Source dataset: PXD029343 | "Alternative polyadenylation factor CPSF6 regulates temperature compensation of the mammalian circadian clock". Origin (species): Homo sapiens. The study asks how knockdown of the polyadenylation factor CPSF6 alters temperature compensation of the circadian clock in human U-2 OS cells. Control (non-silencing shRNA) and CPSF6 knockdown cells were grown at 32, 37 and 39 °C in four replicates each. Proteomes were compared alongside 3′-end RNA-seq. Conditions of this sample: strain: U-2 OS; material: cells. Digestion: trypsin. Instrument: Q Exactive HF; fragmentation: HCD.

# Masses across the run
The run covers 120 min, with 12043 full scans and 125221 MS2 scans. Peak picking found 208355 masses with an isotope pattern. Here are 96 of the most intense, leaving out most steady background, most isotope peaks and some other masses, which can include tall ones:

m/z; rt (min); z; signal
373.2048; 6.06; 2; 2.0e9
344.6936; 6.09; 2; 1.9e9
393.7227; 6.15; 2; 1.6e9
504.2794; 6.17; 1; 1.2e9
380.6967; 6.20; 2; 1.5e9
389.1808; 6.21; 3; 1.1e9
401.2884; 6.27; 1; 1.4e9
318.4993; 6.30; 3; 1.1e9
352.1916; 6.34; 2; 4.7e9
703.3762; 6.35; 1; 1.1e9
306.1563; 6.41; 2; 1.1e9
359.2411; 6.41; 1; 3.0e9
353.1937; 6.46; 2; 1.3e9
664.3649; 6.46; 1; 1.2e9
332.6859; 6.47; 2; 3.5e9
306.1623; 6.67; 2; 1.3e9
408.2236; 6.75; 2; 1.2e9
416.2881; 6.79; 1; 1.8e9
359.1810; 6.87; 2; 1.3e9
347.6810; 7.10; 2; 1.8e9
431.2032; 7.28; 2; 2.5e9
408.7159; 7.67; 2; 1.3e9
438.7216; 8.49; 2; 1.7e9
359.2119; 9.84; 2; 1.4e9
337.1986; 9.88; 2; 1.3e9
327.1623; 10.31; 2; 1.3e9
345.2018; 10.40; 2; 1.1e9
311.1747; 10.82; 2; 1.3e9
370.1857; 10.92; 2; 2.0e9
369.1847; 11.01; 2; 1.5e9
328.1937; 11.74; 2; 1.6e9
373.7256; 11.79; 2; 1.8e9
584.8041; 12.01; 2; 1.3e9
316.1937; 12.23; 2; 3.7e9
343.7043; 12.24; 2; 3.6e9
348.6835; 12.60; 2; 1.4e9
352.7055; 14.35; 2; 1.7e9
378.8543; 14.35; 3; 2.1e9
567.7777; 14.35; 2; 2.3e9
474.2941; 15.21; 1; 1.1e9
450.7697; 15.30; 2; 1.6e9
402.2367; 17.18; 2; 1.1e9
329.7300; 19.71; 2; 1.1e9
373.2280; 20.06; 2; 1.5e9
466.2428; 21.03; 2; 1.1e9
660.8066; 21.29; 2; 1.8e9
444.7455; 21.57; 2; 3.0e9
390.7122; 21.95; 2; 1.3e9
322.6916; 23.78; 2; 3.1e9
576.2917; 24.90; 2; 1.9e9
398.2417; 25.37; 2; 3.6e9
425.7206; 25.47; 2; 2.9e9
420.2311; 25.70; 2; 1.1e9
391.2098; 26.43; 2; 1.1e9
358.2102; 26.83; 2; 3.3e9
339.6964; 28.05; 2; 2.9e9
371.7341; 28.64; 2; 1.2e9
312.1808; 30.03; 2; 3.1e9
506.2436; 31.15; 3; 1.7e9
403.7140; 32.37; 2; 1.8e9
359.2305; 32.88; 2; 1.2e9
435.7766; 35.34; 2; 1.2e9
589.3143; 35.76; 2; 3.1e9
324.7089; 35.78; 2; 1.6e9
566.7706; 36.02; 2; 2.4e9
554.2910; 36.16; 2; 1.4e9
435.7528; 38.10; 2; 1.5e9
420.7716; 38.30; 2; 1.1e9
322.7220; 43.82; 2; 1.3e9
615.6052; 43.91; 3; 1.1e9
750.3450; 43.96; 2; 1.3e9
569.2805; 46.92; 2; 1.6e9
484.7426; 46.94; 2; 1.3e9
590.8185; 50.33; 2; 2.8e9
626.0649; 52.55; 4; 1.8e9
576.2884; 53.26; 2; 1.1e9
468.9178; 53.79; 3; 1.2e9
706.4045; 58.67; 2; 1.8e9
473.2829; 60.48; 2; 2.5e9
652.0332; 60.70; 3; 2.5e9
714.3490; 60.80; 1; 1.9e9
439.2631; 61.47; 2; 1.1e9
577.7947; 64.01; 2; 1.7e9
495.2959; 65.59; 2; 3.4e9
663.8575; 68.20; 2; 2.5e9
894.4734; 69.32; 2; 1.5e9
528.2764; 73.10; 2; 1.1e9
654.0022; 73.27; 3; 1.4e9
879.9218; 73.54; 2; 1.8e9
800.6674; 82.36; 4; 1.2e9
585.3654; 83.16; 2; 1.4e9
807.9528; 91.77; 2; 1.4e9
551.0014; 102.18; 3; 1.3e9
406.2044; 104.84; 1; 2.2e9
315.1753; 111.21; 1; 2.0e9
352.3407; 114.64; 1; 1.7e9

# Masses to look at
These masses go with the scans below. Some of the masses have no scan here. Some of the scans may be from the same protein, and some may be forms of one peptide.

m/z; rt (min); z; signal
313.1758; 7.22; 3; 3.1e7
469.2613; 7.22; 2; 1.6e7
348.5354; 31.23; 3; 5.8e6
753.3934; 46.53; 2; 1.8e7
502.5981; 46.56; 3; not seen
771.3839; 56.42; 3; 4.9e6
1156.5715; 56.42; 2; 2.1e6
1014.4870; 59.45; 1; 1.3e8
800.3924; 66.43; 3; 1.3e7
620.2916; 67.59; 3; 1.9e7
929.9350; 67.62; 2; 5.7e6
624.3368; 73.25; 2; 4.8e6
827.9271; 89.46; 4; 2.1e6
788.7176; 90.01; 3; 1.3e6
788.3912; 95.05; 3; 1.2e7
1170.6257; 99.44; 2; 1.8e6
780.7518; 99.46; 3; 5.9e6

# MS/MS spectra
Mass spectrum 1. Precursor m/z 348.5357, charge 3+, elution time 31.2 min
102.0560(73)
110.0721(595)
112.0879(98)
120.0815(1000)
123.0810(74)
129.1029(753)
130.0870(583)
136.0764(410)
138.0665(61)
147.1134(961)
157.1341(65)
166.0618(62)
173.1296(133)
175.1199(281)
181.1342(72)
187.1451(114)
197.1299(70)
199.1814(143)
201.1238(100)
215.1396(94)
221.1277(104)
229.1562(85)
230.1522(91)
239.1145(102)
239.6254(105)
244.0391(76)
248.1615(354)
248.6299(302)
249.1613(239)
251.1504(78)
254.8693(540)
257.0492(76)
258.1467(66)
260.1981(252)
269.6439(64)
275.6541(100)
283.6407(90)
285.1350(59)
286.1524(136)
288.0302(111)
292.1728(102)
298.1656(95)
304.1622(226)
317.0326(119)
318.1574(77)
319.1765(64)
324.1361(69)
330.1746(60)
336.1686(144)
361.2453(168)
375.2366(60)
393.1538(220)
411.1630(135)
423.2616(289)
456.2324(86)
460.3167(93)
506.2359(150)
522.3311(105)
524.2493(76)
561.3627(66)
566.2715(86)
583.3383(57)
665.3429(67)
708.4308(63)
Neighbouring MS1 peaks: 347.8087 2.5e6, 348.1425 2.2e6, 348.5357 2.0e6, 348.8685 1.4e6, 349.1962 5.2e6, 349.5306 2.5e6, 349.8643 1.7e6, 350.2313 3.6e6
Top candidate: PTHFTVLTK [near certain]
Source protein: Filamin-C (FLNC, Q14315)
Fragment assignments:
- y1, 147.1134
- y2, 248.1615
- y3, 361.2453
- y4, 460.3167
- y5, 561.3627
- y6, 708.4308
- b3, 336.1686
- y1-H2O, 129.1029
- y1-NH3, 130.0870
- y2-H2O, 230.1522
- b3-H2O, 318.1574
- b5-H2O, 566.2715
- b5-H2O^2, 283.6407
- b6-H2O, 665.3429
- Imm-H, 110.0721
- Imm-F, 120.0815

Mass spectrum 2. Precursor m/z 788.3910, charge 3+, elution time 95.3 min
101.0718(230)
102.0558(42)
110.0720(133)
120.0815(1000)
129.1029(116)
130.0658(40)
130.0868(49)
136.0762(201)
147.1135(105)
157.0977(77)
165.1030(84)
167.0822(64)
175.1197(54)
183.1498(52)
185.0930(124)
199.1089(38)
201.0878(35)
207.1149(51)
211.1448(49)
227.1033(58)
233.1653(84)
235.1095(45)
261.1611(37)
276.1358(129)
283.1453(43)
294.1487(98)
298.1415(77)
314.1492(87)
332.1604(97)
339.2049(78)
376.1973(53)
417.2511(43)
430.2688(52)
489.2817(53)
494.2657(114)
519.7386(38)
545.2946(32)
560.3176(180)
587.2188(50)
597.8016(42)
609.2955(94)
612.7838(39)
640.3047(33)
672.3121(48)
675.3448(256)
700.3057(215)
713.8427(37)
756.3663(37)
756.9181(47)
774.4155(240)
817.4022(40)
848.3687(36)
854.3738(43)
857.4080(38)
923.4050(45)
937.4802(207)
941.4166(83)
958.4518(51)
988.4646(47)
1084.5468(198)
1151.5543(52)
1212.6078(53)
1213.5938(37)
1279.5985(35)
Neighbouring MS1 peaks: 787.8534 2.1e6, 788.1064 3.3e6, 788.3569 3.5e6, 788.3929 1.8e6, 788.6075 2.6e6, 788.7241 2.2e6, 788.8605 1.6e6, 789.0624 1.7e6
Top candidate: YDGNHIPGSPLQFYVDAINSR [near certain]
Source protein: Filamin-C (FLNC, Q14315)
Fragment assignments:
- y1, 175.1197
- y3, 376.1973
- y4, 489.2817
- y5, 560.3176
- y6, 675.3448
- y7, 774.4155
- y8, 937.4802
- y9, 1084.5468
- y10, 1212.6078
- b5, 587.2188
- b6, 700.3057
- b8, 854.3738
- b9, 941.4166
- b10^2, 519.7386
- b11, 1151.5543
- b12, 1279.5985
- b12^2, 640.3047
- b13^2, 713.8427
- y10-H2O^2, 597.8016
- b9-H2O, 923.4050
- a6, 672.3121
- int SP-CO, 157.0977
- int SP-H2O, 167.0822
- int IP-CO, 183.1498
- int SP, 185.0930
- int IP, 211.1448
- int QF, 276.1358
- int PLQ, 339.2049
- Imm-Q, 101.0718
- Imm-H, 110.0720
- Imm-F, 120.0815
- Imm-Y, 136.0762

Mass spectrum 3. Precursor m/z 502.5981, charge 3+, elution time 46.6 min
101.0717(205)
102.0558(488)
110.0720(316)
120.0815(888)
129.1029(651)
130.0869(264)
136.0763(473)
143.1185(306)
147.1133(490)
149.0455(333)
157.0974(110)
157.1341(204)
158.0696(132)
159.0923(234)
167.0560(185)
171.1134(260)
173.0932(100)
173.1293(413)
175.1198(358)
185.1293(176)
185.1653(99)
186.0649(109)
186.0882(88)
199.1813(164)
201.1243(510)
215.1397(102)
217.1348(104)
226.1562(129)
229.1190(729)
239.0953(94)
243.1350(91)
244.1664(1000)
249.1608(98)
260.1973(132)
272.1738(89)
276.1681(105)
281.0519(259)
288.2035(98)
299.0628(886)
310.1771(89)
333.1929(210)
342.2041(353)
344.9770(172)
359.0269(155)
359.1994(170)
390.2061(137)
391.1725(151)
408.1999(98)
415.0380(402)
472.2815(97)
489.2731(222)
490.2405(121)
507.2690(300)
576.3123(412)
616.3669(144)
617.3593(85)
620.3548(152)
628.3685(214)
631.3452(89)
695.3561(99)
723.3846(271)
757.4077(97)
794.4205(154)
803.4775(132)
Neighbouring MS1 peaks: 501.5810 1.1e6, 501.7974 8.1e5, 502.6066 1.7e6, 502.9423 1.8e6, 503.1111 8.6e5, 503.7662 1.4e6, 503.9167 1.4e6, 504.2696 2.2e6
Top candidate: VAVGQEQAFSVNTR [near certain]
Source protein: Filamin-C (FLNC, Q14315)
Fragment assignments:
- y1, 175.1198
- y2, 276.1681
- y5, 576.3123
- y6, 723.3846
- y7, 794.4205
- b2, 171.1134
- a2, 143.1185
- Imm-Q, 101.0717
- Imm-E, 102.0558
- Imm-F, 120.0815

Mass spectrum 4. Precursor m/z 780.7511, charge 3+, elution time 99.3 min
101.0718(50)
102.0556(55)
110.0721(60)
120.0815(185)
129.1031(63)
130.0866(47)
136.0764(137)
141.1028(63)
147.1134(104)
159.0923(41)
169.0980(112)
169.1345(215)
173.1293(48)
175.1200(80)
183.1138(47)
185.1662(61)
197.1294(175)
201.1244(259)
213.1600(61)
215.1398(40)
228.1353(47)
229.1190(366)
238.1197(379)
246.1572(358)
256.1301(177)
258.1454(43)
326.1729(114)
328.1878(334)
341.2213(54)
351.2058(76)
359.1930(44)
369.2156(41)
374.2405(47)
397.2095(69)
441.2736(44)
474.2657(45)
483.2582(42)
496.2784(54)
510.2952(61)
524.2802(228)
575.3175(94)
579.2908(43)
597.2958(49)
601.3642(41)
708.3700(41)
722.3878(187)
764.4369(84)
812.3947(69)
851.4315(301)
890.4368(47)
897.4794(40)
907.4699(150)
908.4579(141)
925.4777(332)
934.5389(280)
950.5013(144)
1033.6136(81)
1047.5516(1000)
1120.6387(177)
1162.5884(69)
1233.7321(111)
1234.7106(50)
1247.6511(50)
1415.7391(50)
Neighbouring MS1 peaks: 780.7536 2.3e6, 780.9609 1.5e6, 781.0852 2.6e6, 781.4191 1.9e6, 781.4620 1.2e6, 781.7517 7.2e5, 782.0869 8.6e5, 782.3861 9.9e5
Top candidate: ASGPGLNASGIPASLPVEFTIDAR [near certain]
Source protein: Filamin-C (FLNC, Q14315)
Fragment assignments:
- y1, 175.1200
- y2, 246.1572
- y4, 474.2657
- y5, 575.3175
- y6, 722.3878
- y7, 851.4315
- y8, 950.5013
- y9, 1047.5516
- y9^2, 524.2802
- b6, 483.2582
- b7, 597.2958
- b10, 812.3947
- b11, 925.4777
- b7-H2O, 579.2908
- b11-H2O, 907.4699
- b11-NH3, 908.4579
- b14-H2O, 1162.5884
- a11, 897.4794
- int PA-CO, 141.1028
- int PA, 169.0980
- int PV-CO, 169.1345
- int SL-CO, 173.1293
- int SL-H2O, 183.1138
- int PV, 197.1294
- int SL, 201.1244
- int TI, 215.1398
- int LN, 228.1353
- int PAS-H2O, 238.1197
- int PAS, 256.1301
- int SGI, 258.1454
- int PVE, 326.1729
- int IPAS, 369.2156
- Imm-E, 102.0556
- Imm-F, 120.0815
Probably mixed in: DIVISVGIYNLVQK/2 at m/z 780.96, with y1 147.1134, b2 229.1190, b3 328.1878, y3 374.2405, b4 441.2736, y6 764.4369, y8 934.5389, y9 1033.6136, y10 1120.6387, y11 1233.7321

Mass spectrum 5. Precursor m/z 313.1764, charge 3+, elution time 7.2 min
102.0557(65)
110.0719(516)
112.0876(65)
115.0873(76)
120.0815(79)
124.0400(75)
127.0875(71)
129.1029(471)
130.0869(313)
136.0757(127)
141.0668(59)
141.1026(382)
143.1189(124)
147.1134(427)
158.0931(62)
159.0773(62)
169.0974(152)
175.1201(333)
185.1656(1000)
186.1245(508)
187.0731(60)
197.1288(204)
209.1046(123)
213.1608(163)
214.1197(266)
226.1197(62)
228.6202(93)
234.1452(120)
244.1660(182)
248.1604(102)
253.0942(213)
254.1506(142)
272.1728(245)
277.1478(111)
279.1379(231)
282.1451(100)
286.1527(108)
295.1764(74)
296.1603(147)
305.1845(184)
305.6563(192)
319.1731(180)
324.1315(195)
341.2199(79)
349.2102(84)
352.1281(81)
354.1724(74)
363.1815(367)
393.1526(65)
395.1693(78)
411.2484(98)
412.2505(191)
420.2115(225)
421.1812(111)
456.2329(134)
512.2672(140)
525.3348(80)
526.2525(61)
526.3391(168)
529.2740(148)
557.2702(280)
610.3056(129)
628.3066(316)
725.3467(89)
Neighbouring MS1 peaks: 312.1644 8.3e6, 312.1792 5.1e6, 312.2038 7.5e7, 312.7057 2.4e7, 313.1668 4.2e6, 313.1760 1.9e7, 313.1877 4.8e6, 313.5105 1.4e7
Top candidate: VLPAHDASK [near certain]
Source protein: Filamin-C (FLNC, Q14315)
Fragment assignments:
- y1, 147.1134
- y2, 234.1452
- y3, 305.1845
- y4, 420.2115
- y5, 557.2702
- y5^2, 279.1379
- y6, 628.3066
- y7^2, 363.1815
- b2, 213.1608
- y1-H2O, 129.1029
- y1-NH3, 130.0869
- y6-H2O^2, 305.6563
- a2, 185.1656
- int AS-H2O, 141.0668
- int PA-CO, 141.1026
- int AS, 159.0773
- int PA, 169.0974
- int DA, 187.0731
- int AH, 209.1046
- int HD, 253.0942
- int AHD, 324.1315
- int AHDA, 395.1693
- int PAHD, 421.1812
- Imm-H, 110.0719

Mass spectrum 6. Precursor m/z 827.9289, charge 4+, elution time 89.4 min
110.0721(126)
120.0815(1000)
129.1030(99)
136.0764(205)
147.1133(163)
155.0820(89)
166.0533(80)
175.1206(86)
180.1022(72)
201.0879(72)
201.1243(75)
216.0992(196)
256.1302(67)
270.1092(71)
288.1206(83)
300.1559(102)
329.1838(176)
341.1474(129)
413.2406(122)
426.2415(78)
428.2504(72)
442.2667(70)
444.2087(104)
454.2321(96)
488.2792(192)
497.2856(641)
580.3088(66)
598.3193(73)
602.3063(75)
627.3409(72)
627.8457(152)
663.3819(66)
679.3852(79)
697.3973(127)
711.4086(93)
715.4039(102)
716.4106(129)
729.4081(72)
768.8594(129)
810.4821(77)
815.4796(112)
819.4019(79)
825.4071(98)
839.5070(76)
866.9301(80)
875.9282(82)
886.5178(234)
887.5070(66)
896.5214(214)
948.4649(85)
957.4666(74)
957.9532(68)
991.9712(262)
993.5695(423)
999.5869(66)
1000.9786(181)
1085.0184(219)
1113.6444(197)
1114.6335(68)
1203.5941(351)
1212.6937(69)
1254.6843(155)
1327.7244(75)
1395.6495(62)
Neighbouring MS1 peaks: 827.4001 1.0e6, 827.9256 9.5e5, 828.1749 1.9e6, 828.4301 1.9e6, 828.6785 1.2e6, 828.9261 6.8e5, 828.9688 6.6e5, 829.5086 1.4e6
Top candidate: AEVLIHNN(deam)ADGTYHITYSPAFPGTYTITIK [toss-up]; else AEVLIHN(deam)NADGTYHITYSPAFPGTYTITIK [toss-up]
The site of the modification is ambiguous.
Source protein: Filamin-C (FLNC, Q14315)
Fragment assignments under the best match:
- y1, 147.1133
- y8, 896.5214
- y9, 993.5695
- y9^2, 497.2856
- b2, 201.0879
- b3, 300.1559
- b4, 413.2406
- b6, 663.3819
- b14^2, 768.8594
- b15^2, 825.4071
- b16^2, 875.9282
- b17^2, 957.4666
- b18^2, 1000.9786
- b20^2, 1085.0184
- y1-H2O, 129.1030
- y9-H2O^2, 488.2792
- b16-H2O^2, 866.9301
- b17-H2O^2, 948.4649
- b18-H2O^2, 991.9712
- int PG, 155.0820
- int SPA, 256.1302
- Imm-H, 110.0721
- Imm-F, 120.0815
- Imm-Y, 136.0764

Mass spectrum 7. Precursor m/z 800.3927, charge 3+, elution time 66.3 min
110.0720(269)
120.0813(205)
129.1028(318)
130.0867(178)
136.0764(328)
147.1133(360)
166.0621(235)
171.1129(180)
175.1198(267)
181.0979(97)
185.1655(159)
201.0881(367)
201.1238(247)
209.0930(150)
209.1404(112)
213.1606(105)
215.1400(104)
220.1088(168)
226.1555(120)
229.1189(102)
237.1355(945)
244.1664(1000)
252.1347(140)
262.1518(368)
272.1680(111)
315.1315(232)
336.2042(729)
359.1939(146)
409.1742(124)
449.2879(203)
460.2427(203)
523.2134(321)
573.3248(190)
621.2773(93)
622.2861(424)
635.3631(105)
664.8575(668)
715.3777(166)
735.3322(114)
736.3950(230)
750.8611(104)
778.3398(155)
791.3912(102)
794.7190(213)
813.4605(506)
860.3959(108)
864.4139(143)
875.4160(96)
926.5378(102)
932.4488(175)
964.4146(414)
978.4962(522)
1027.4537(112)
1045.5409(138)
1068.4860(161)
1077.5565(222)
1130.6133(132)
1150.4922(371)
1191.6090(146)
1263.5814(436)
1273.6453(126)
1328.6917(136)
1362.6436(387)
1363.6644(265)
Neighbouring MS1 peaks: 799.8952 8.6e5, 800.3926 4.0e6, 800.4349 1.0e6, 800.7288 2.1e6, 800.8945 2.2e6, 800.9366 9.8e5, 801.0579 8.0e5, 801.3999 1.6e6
Top candidate: GEVVRDFEIIDNHDYSYTVK [very likely]
Source protein: Filamin-C (FLNC, Q14315)
Fragment assignments:
- y1, 147.1133
- y7, 875.4160
- y10^2, 621.2773
- b8, 932.4488
- b9, 1045.5409
- b11, 1273.6453
- y1-H2O, 129.1028
- y1-NH3, 130.0867
- b5-H2O^2, 262.1518
- b18-H2O^2, 1068.4860
- precursor-NH3^3, 794.7190
- Imm-H, 110.0720
- Imm-F, 120.0813
- Imm-Y, 136.0764

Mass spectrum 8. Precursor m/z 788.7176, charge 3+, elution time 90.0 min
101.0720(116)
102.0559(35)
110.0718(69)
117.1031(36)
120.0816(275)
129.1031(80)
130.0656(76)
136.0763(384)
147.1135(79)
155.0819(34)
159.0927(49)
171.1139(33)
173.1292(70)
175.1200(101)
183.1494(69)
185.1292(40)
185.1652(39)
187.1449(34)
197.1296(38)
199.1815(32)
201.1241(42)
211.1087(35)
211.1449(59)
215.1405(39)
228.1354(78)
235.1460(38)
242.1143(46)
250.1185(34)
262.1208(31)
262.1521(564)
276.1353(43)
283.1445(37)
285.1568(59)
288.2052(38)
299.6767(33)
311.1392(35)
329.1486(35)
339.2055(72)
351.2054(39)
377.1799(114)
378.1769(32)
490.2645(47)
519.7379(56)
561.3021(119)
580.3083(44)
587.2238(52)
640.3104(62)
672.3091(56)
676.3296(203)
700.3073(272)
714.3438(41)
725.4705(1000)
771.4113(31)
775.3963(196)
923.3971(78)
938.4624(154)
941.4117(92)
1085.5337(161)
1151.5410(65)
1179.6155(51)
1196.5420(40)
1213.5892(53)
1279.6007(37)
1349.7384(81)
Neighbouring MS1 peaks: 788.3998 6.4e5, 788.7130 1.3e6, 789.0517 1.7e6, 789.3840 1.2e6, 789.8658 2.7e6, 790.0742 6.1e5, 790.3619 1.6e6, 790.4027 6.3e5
Relative to scan 2, the neutral mass is about 0.98 Da heavier. The peaks in common include that scan's b5, b6, b9, b10^2, b12^2 and y1. Shifted by that mass: that scan's y3 to 377.1799, y4 to 490.2645, y5 to 561.3021, y6 to 676.3296, y7 to 775.3963.
Top candidate: YDGNHIPGSPLQFYVDAIN(deam)SR [near certain]
Source protein: Filamin-C (FLNC, Q14315)
Fragment assignments:
- y1, 175.1200
- y2, 262.1521
- y3, 377.1799
- y4, 490.2645
- y5, 561.3021
- y6, 676.3296
- y7, 775.3963
- y8, 938.4624
- y9, 1085.5337
- y10, 1213.5892
- b5, 587.2238
- b6, 700.3073
- b9, 941.4117
- b10^2, 519.7379
- b12^2, 640.3104
- b9-H2O, 923.3971
- a6, 672.3091
- int PG, 155.0819
- int IP-CO, 183.1494
- int AI, 185.1292
- int IP, 211.1449
- int PGS, 242.1143
- int QF, 276.1353
- int FY-CO, 283.1445
- int FY, 311.1392
- int PLQ, 339.2055
- int PGSPLQ, 580.3083
- Imm-Q, 101.0720
- Imm-H, 110.0718
- Imm-F, 120.0816
- Imm-Y, 136.0763

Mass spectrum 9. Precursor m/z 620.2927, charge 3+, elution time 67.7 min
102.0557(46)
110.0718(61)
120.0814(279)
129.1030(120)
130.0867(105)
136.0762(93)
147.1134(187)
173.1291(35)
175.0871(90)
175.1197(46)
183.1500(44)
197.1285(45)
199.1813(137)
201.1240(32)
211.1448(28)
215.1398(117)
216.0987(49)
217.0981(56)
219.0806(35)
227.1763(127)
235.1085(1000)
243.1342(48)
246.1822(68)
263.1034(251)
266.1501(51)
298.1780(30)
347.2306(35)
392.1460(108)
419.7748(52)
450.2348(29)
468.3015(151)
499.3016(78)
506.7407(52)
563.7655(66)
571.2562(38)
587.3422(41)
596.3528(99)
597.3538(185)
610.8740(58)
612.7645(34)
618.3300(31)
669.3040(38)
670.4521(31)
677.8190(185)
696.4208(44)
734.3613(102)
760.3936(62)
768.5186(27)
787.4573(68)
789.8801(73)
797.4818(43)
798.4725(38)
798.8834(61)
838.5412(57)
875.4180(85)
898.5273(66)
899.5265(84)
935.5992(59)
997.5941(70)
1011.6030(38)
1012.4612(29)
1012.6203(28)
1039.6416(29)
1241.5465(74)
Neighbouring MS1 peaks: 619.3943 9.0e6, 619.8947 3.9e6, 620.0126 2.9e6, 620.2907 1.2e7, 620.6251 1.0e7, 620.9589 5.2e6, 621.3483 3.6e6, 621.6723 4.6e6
Compared with scan 7, the neutral mass is about 540.30 Da lighter. Shared peaks include that scan's y1 and y7. Shifted by that mass: scan 7's b8 to 392.1460 (b3 here).
Top candidate: DFEIIDNHDYSYTVK [near certain]
Source protein: Filamin-C (FLNC, Q14315)
Fragment assignments:
- y1, 147.1134
- y2, 246.1822
- y3, 347.2306
- y6, 760.3936
- y7, 875.4180
- y8^2, 506.7407
- y9^2, 563.7655
- y10, 1241.5465
- y11^2, 677.8190
- y12^2, 734.3613
- y13^2, 798.8834
- b2, 263.1034
- b3, 392.1460
- y1-H2O, 129.1030
- y1-NH3, 130.0867
- y10-NH3^2, 612.7645
- y11-NH3^2, 669.3040
- y13-H2O^2, 789.8801
- a2, 235.1085
- int TV-CO, 173.1291
- int II-CO, 199.1813
- int TV, 201.1240
- int EI-CO, 215.1398
- int II, 227.1763
- int EI, 243.1342
- Imm-E, 102.0557
- Imm-H, 110.0718
- Imm-F, 120.0814
- Imm-Y, 136.0762

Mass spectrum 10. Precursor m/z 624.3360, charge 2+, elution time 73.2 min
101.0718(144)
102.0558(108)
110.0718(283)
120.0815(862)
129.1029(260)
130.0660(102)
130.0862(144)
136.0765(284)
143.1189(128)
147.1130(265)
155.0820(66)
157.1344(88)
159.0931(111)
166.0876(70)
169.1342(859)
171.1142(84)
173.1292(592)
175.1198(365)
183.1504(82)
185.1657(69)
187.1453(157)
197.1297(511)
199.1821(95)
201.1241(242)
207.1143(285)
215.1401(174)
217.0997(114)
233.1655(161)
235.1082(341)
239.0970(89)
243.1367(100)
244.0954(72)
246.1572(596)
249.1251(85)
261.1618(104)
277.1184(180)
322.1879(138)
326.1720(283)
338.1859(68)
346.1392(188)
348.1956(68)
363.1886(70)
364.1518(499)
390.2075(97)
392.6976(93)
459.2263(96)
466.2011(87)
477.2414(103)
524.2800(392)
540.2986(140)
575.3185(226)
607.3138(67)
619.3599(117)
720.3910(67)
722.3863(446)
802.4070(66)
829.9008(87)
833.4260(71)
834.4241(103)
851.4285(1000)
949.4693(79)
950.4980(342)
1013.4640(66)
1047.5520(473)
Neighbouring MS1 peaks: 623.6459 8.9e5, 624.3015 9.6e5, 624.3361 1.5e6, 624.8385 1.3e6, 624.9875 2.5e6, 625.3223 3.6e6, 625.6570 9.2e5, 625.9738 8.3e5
Against scan 4, this peptide measures about 1092.57 Da lighter. The peaks in common include scan 4's y1, y2, y5, y6, y7, y8, y9 and y9^2.
Top candidate: SLPVEFTIDAR [near certain]
Source protein: Filamin-C (FLNC, Q14315)
Fragment assignments:
- y1, 175.1198
- y2, 246.1572
- y5, 575.3185
- y6, 722.3863
- y7, 851.4285
- y8, 950.4980
- y9, 1047.5520
- y9^2, 524.2800
- b2, 201.1241
- y7-H2O, 833.4260
- a2, 173.1292
- int PV-CO, 169.1342
- int TI-CO, 187.1453
- int PV, 197.1297
- int TI, 215.1401
- int FT, 249.1251
- int EF, 277.1184
- int PVE, 326.1720
- Imm-E, 102.0558
- Imm-F, 120.0815

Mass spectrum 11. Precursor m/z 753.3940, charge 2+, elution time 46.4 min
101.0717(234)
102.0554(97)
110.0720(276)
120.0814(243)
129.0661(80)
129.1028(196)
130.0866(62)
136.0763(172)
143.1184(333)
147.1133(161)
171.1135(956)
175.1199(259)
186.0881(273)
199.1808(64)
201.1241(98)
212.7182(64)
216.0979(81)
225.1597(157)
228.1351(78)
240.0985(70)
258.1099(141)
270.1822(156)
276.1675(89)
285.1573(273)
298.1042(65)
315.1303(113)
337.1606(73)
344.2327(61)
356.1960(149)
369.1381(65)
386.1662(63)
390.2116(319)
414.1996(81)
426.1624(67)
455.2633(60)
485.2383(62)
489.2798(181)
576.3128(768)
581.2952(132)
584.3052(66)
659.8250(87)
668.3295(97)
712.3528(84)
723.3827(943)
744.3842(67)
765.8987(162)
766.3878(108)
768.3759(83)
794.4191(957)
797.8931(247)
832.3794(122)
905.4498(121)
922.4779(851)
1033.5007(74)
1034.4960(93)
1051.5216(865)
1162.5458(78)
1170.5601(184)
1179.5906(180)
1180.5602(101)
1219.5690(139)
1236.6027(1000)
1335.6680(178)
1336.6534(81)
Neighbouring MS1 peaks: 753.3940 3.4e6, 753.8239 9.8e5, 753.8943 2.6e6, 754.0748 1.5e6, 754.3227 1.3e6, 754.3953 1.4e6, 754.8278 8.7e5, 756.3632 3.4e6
The same neutral mass as scan 3, at another charge and at about the same time. The peaks in common include scan 3's b2, y1, y2, y5, y6 and y7.
Top candidate: VAVGQEQAFSVNTR [near certain]
Source protein: Filamin-C (FLNC, Q14315)
Fragment assignments:
- y1, 175.1199
- y2, 276.1675
- y3, 390.2116
- y4, 489.2798
- y5, 576.3128
- y6, 723.3827
- y7, 794.4191
- y8, 922.4779
- y9, 1051.5216
- y10, 1179.5906
- y11, 1236.6027
- y12, 1335.6680
- b2, 171.1135
- b3, 270.1822
- b5, 455.2633
- b6, 584.3052
- y8-NH3, 905.4498
- y9-NH3, 1034.4960
- y10-NH3, 1162.5458
- y11-NH3, 1219.5690
- y12-NH3^2, 659.8250
- a2, 143.1184
- precursor-H2O^2, 744.3842
- int GQ, 186.0881
- int NT, 216.0979
- int AVG, 228.1351
- int QE-H2O, 240.0985
- int QE, 258.1099
- int VGQ, 285.1573
- int GQE, 315.1303
- int AVGQ, 356.1960
- int QEQ, 386.1662
- int VGQE, 414.1996
- Imm-Q, 101.0717
- Imm-E, 102.0554
- Imm-F, 120.0814

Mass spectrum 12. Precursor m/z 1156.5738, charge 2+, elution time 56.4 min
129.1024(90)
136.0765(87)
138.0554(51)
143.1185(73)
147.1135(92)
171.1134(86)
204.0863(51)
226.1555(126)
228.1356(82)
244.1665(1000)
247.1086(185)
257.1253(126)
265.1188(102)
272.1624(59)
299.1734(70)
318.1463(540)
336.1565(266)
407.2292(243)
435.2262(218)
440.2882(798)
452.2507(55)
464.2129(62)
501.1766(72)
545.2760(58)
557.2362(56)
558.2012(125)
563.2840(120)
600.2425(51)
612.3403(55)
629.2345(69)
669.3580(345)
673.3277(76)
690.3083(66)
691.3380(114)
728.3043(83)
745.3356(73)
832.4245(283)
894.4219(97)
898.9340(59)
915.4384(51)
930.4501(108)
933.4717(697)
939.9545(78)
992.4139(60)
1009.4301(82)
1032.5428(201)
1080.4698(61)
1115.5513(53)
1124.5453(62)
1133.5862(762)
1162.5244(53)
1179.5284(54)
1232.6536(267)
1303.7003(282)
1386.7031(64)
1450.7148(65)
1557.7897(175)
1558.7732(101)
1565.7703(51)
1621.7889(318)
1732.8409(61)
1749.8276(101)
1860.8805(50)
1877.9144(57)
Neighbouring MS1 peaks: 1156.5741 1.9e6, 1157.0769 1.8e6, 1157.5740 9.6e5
Top candidate: YTAVQQGNM(ox)AVTVTYGGDPVPK [near certain]
Source protein: Filamin-C (FLNC, Q14315)
Fragment assignments:
- y1, 147.1135
- y2, 244.1665
- y4, 440.2882
- y6, 612.3403
- y7, 669.3580
- y8, 832.4245
- y9, 933.4717
- y10, 1032.5428
- y11, 1133.5862
- y12, 1232.6536
- y13, 1303.7003
- y14, 1450.7148
- y16, 1621.7889
- y17, 1749.8276
- y18, 1877.9144
- b2, 265.1188
- b3, 336.1565
- b4, 435.2262
- b5, 563.2840
- b6, 691.3380
- b9, 1009.4301
- b10, 1080.4698
- y1-H2O, 129.1024
- y2-H2O, 226.1555
- y16-CH4SO, 1557.7897
- y17-NH3, 1732.8409
- y18-NH3, 1860.8805
- y18-H2O^2, 930.4501
- b2-H2O, 247.1086
- b3-H2O, 318.1463
- b5-H2O, 545.2760
- b6-H2O, 673.3277
- b9-NH3, 992.4139
- b11-CH4SO, 1115.5513
- b11-NH3, 1162.5244
- a4, 407.2292
- int AV-CO, 143.1185
- int AV, 171.1134
- int VQ, 228.1356
- int QQ, 257.1253
- int TAV, 272.1624
- int AVQ, 299.1734
- Imm-Y, 136.0765

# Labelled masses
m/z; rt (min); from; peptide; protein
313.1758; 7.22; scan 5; VLPAHDASK; FLNC
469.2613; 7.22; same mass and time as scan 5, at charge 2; VLPAHDASK; FLNC
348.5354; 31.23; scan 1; PTHFTVLTK; FLNC
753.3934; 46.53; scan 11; VAVGQEQAFSVNTR; FLNC
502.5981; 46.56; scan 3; VAVGQEQAFSVNTR; FLNC
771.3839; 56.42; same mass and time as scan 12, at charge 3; YTAVQQGNM(ox)AVTVTYGGDPVPK; FLNC
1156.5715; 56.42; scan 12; YTAVQQGNM(ox)AVTVTYGGDPVPK; FLNC
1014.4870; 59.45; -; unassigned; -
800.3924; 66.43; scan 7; GEVVRDFEIIDNHDYSYTVK; FLNC
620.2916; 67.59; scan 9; DFEIIDNHDYSYTVK; FLNC
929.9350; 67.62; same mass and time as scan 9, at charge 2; DFEIIDNHDYSYTVK; FLNC
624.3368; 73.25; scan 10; SLPVEFTIDAR; FLNC
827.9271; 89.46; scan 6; AEVLIHNN(deam)ADGTYHITYSPAFPGTYTITIK (site uncertain); FLNC
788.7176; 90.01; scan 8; YDGNHIPGSPLQFYVDAIN(deam)SR; FLNC
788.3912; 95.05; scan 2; YDGNHIPGSPLQFYVDAINSR; FLNC
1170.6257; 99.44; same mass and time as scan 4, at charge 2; ASGPGLNASGIPASLPVEFTIDAR; FLNC
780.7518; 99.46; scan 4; ASGPGLNASGIPASLPVEFTIDAR; FLNC

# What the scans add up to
- Scans 1, 2, 3, 4, 5, 6, 7, 8, 9, 10, 11 and 12: 10 peptides of Filamin-C (FLNC, Q14315). These scans cover residues 887-895, 912-953, 978-991, 1200-1229, 1533-1541, 1544-1567 and 1840-1860 of its 2725 residues.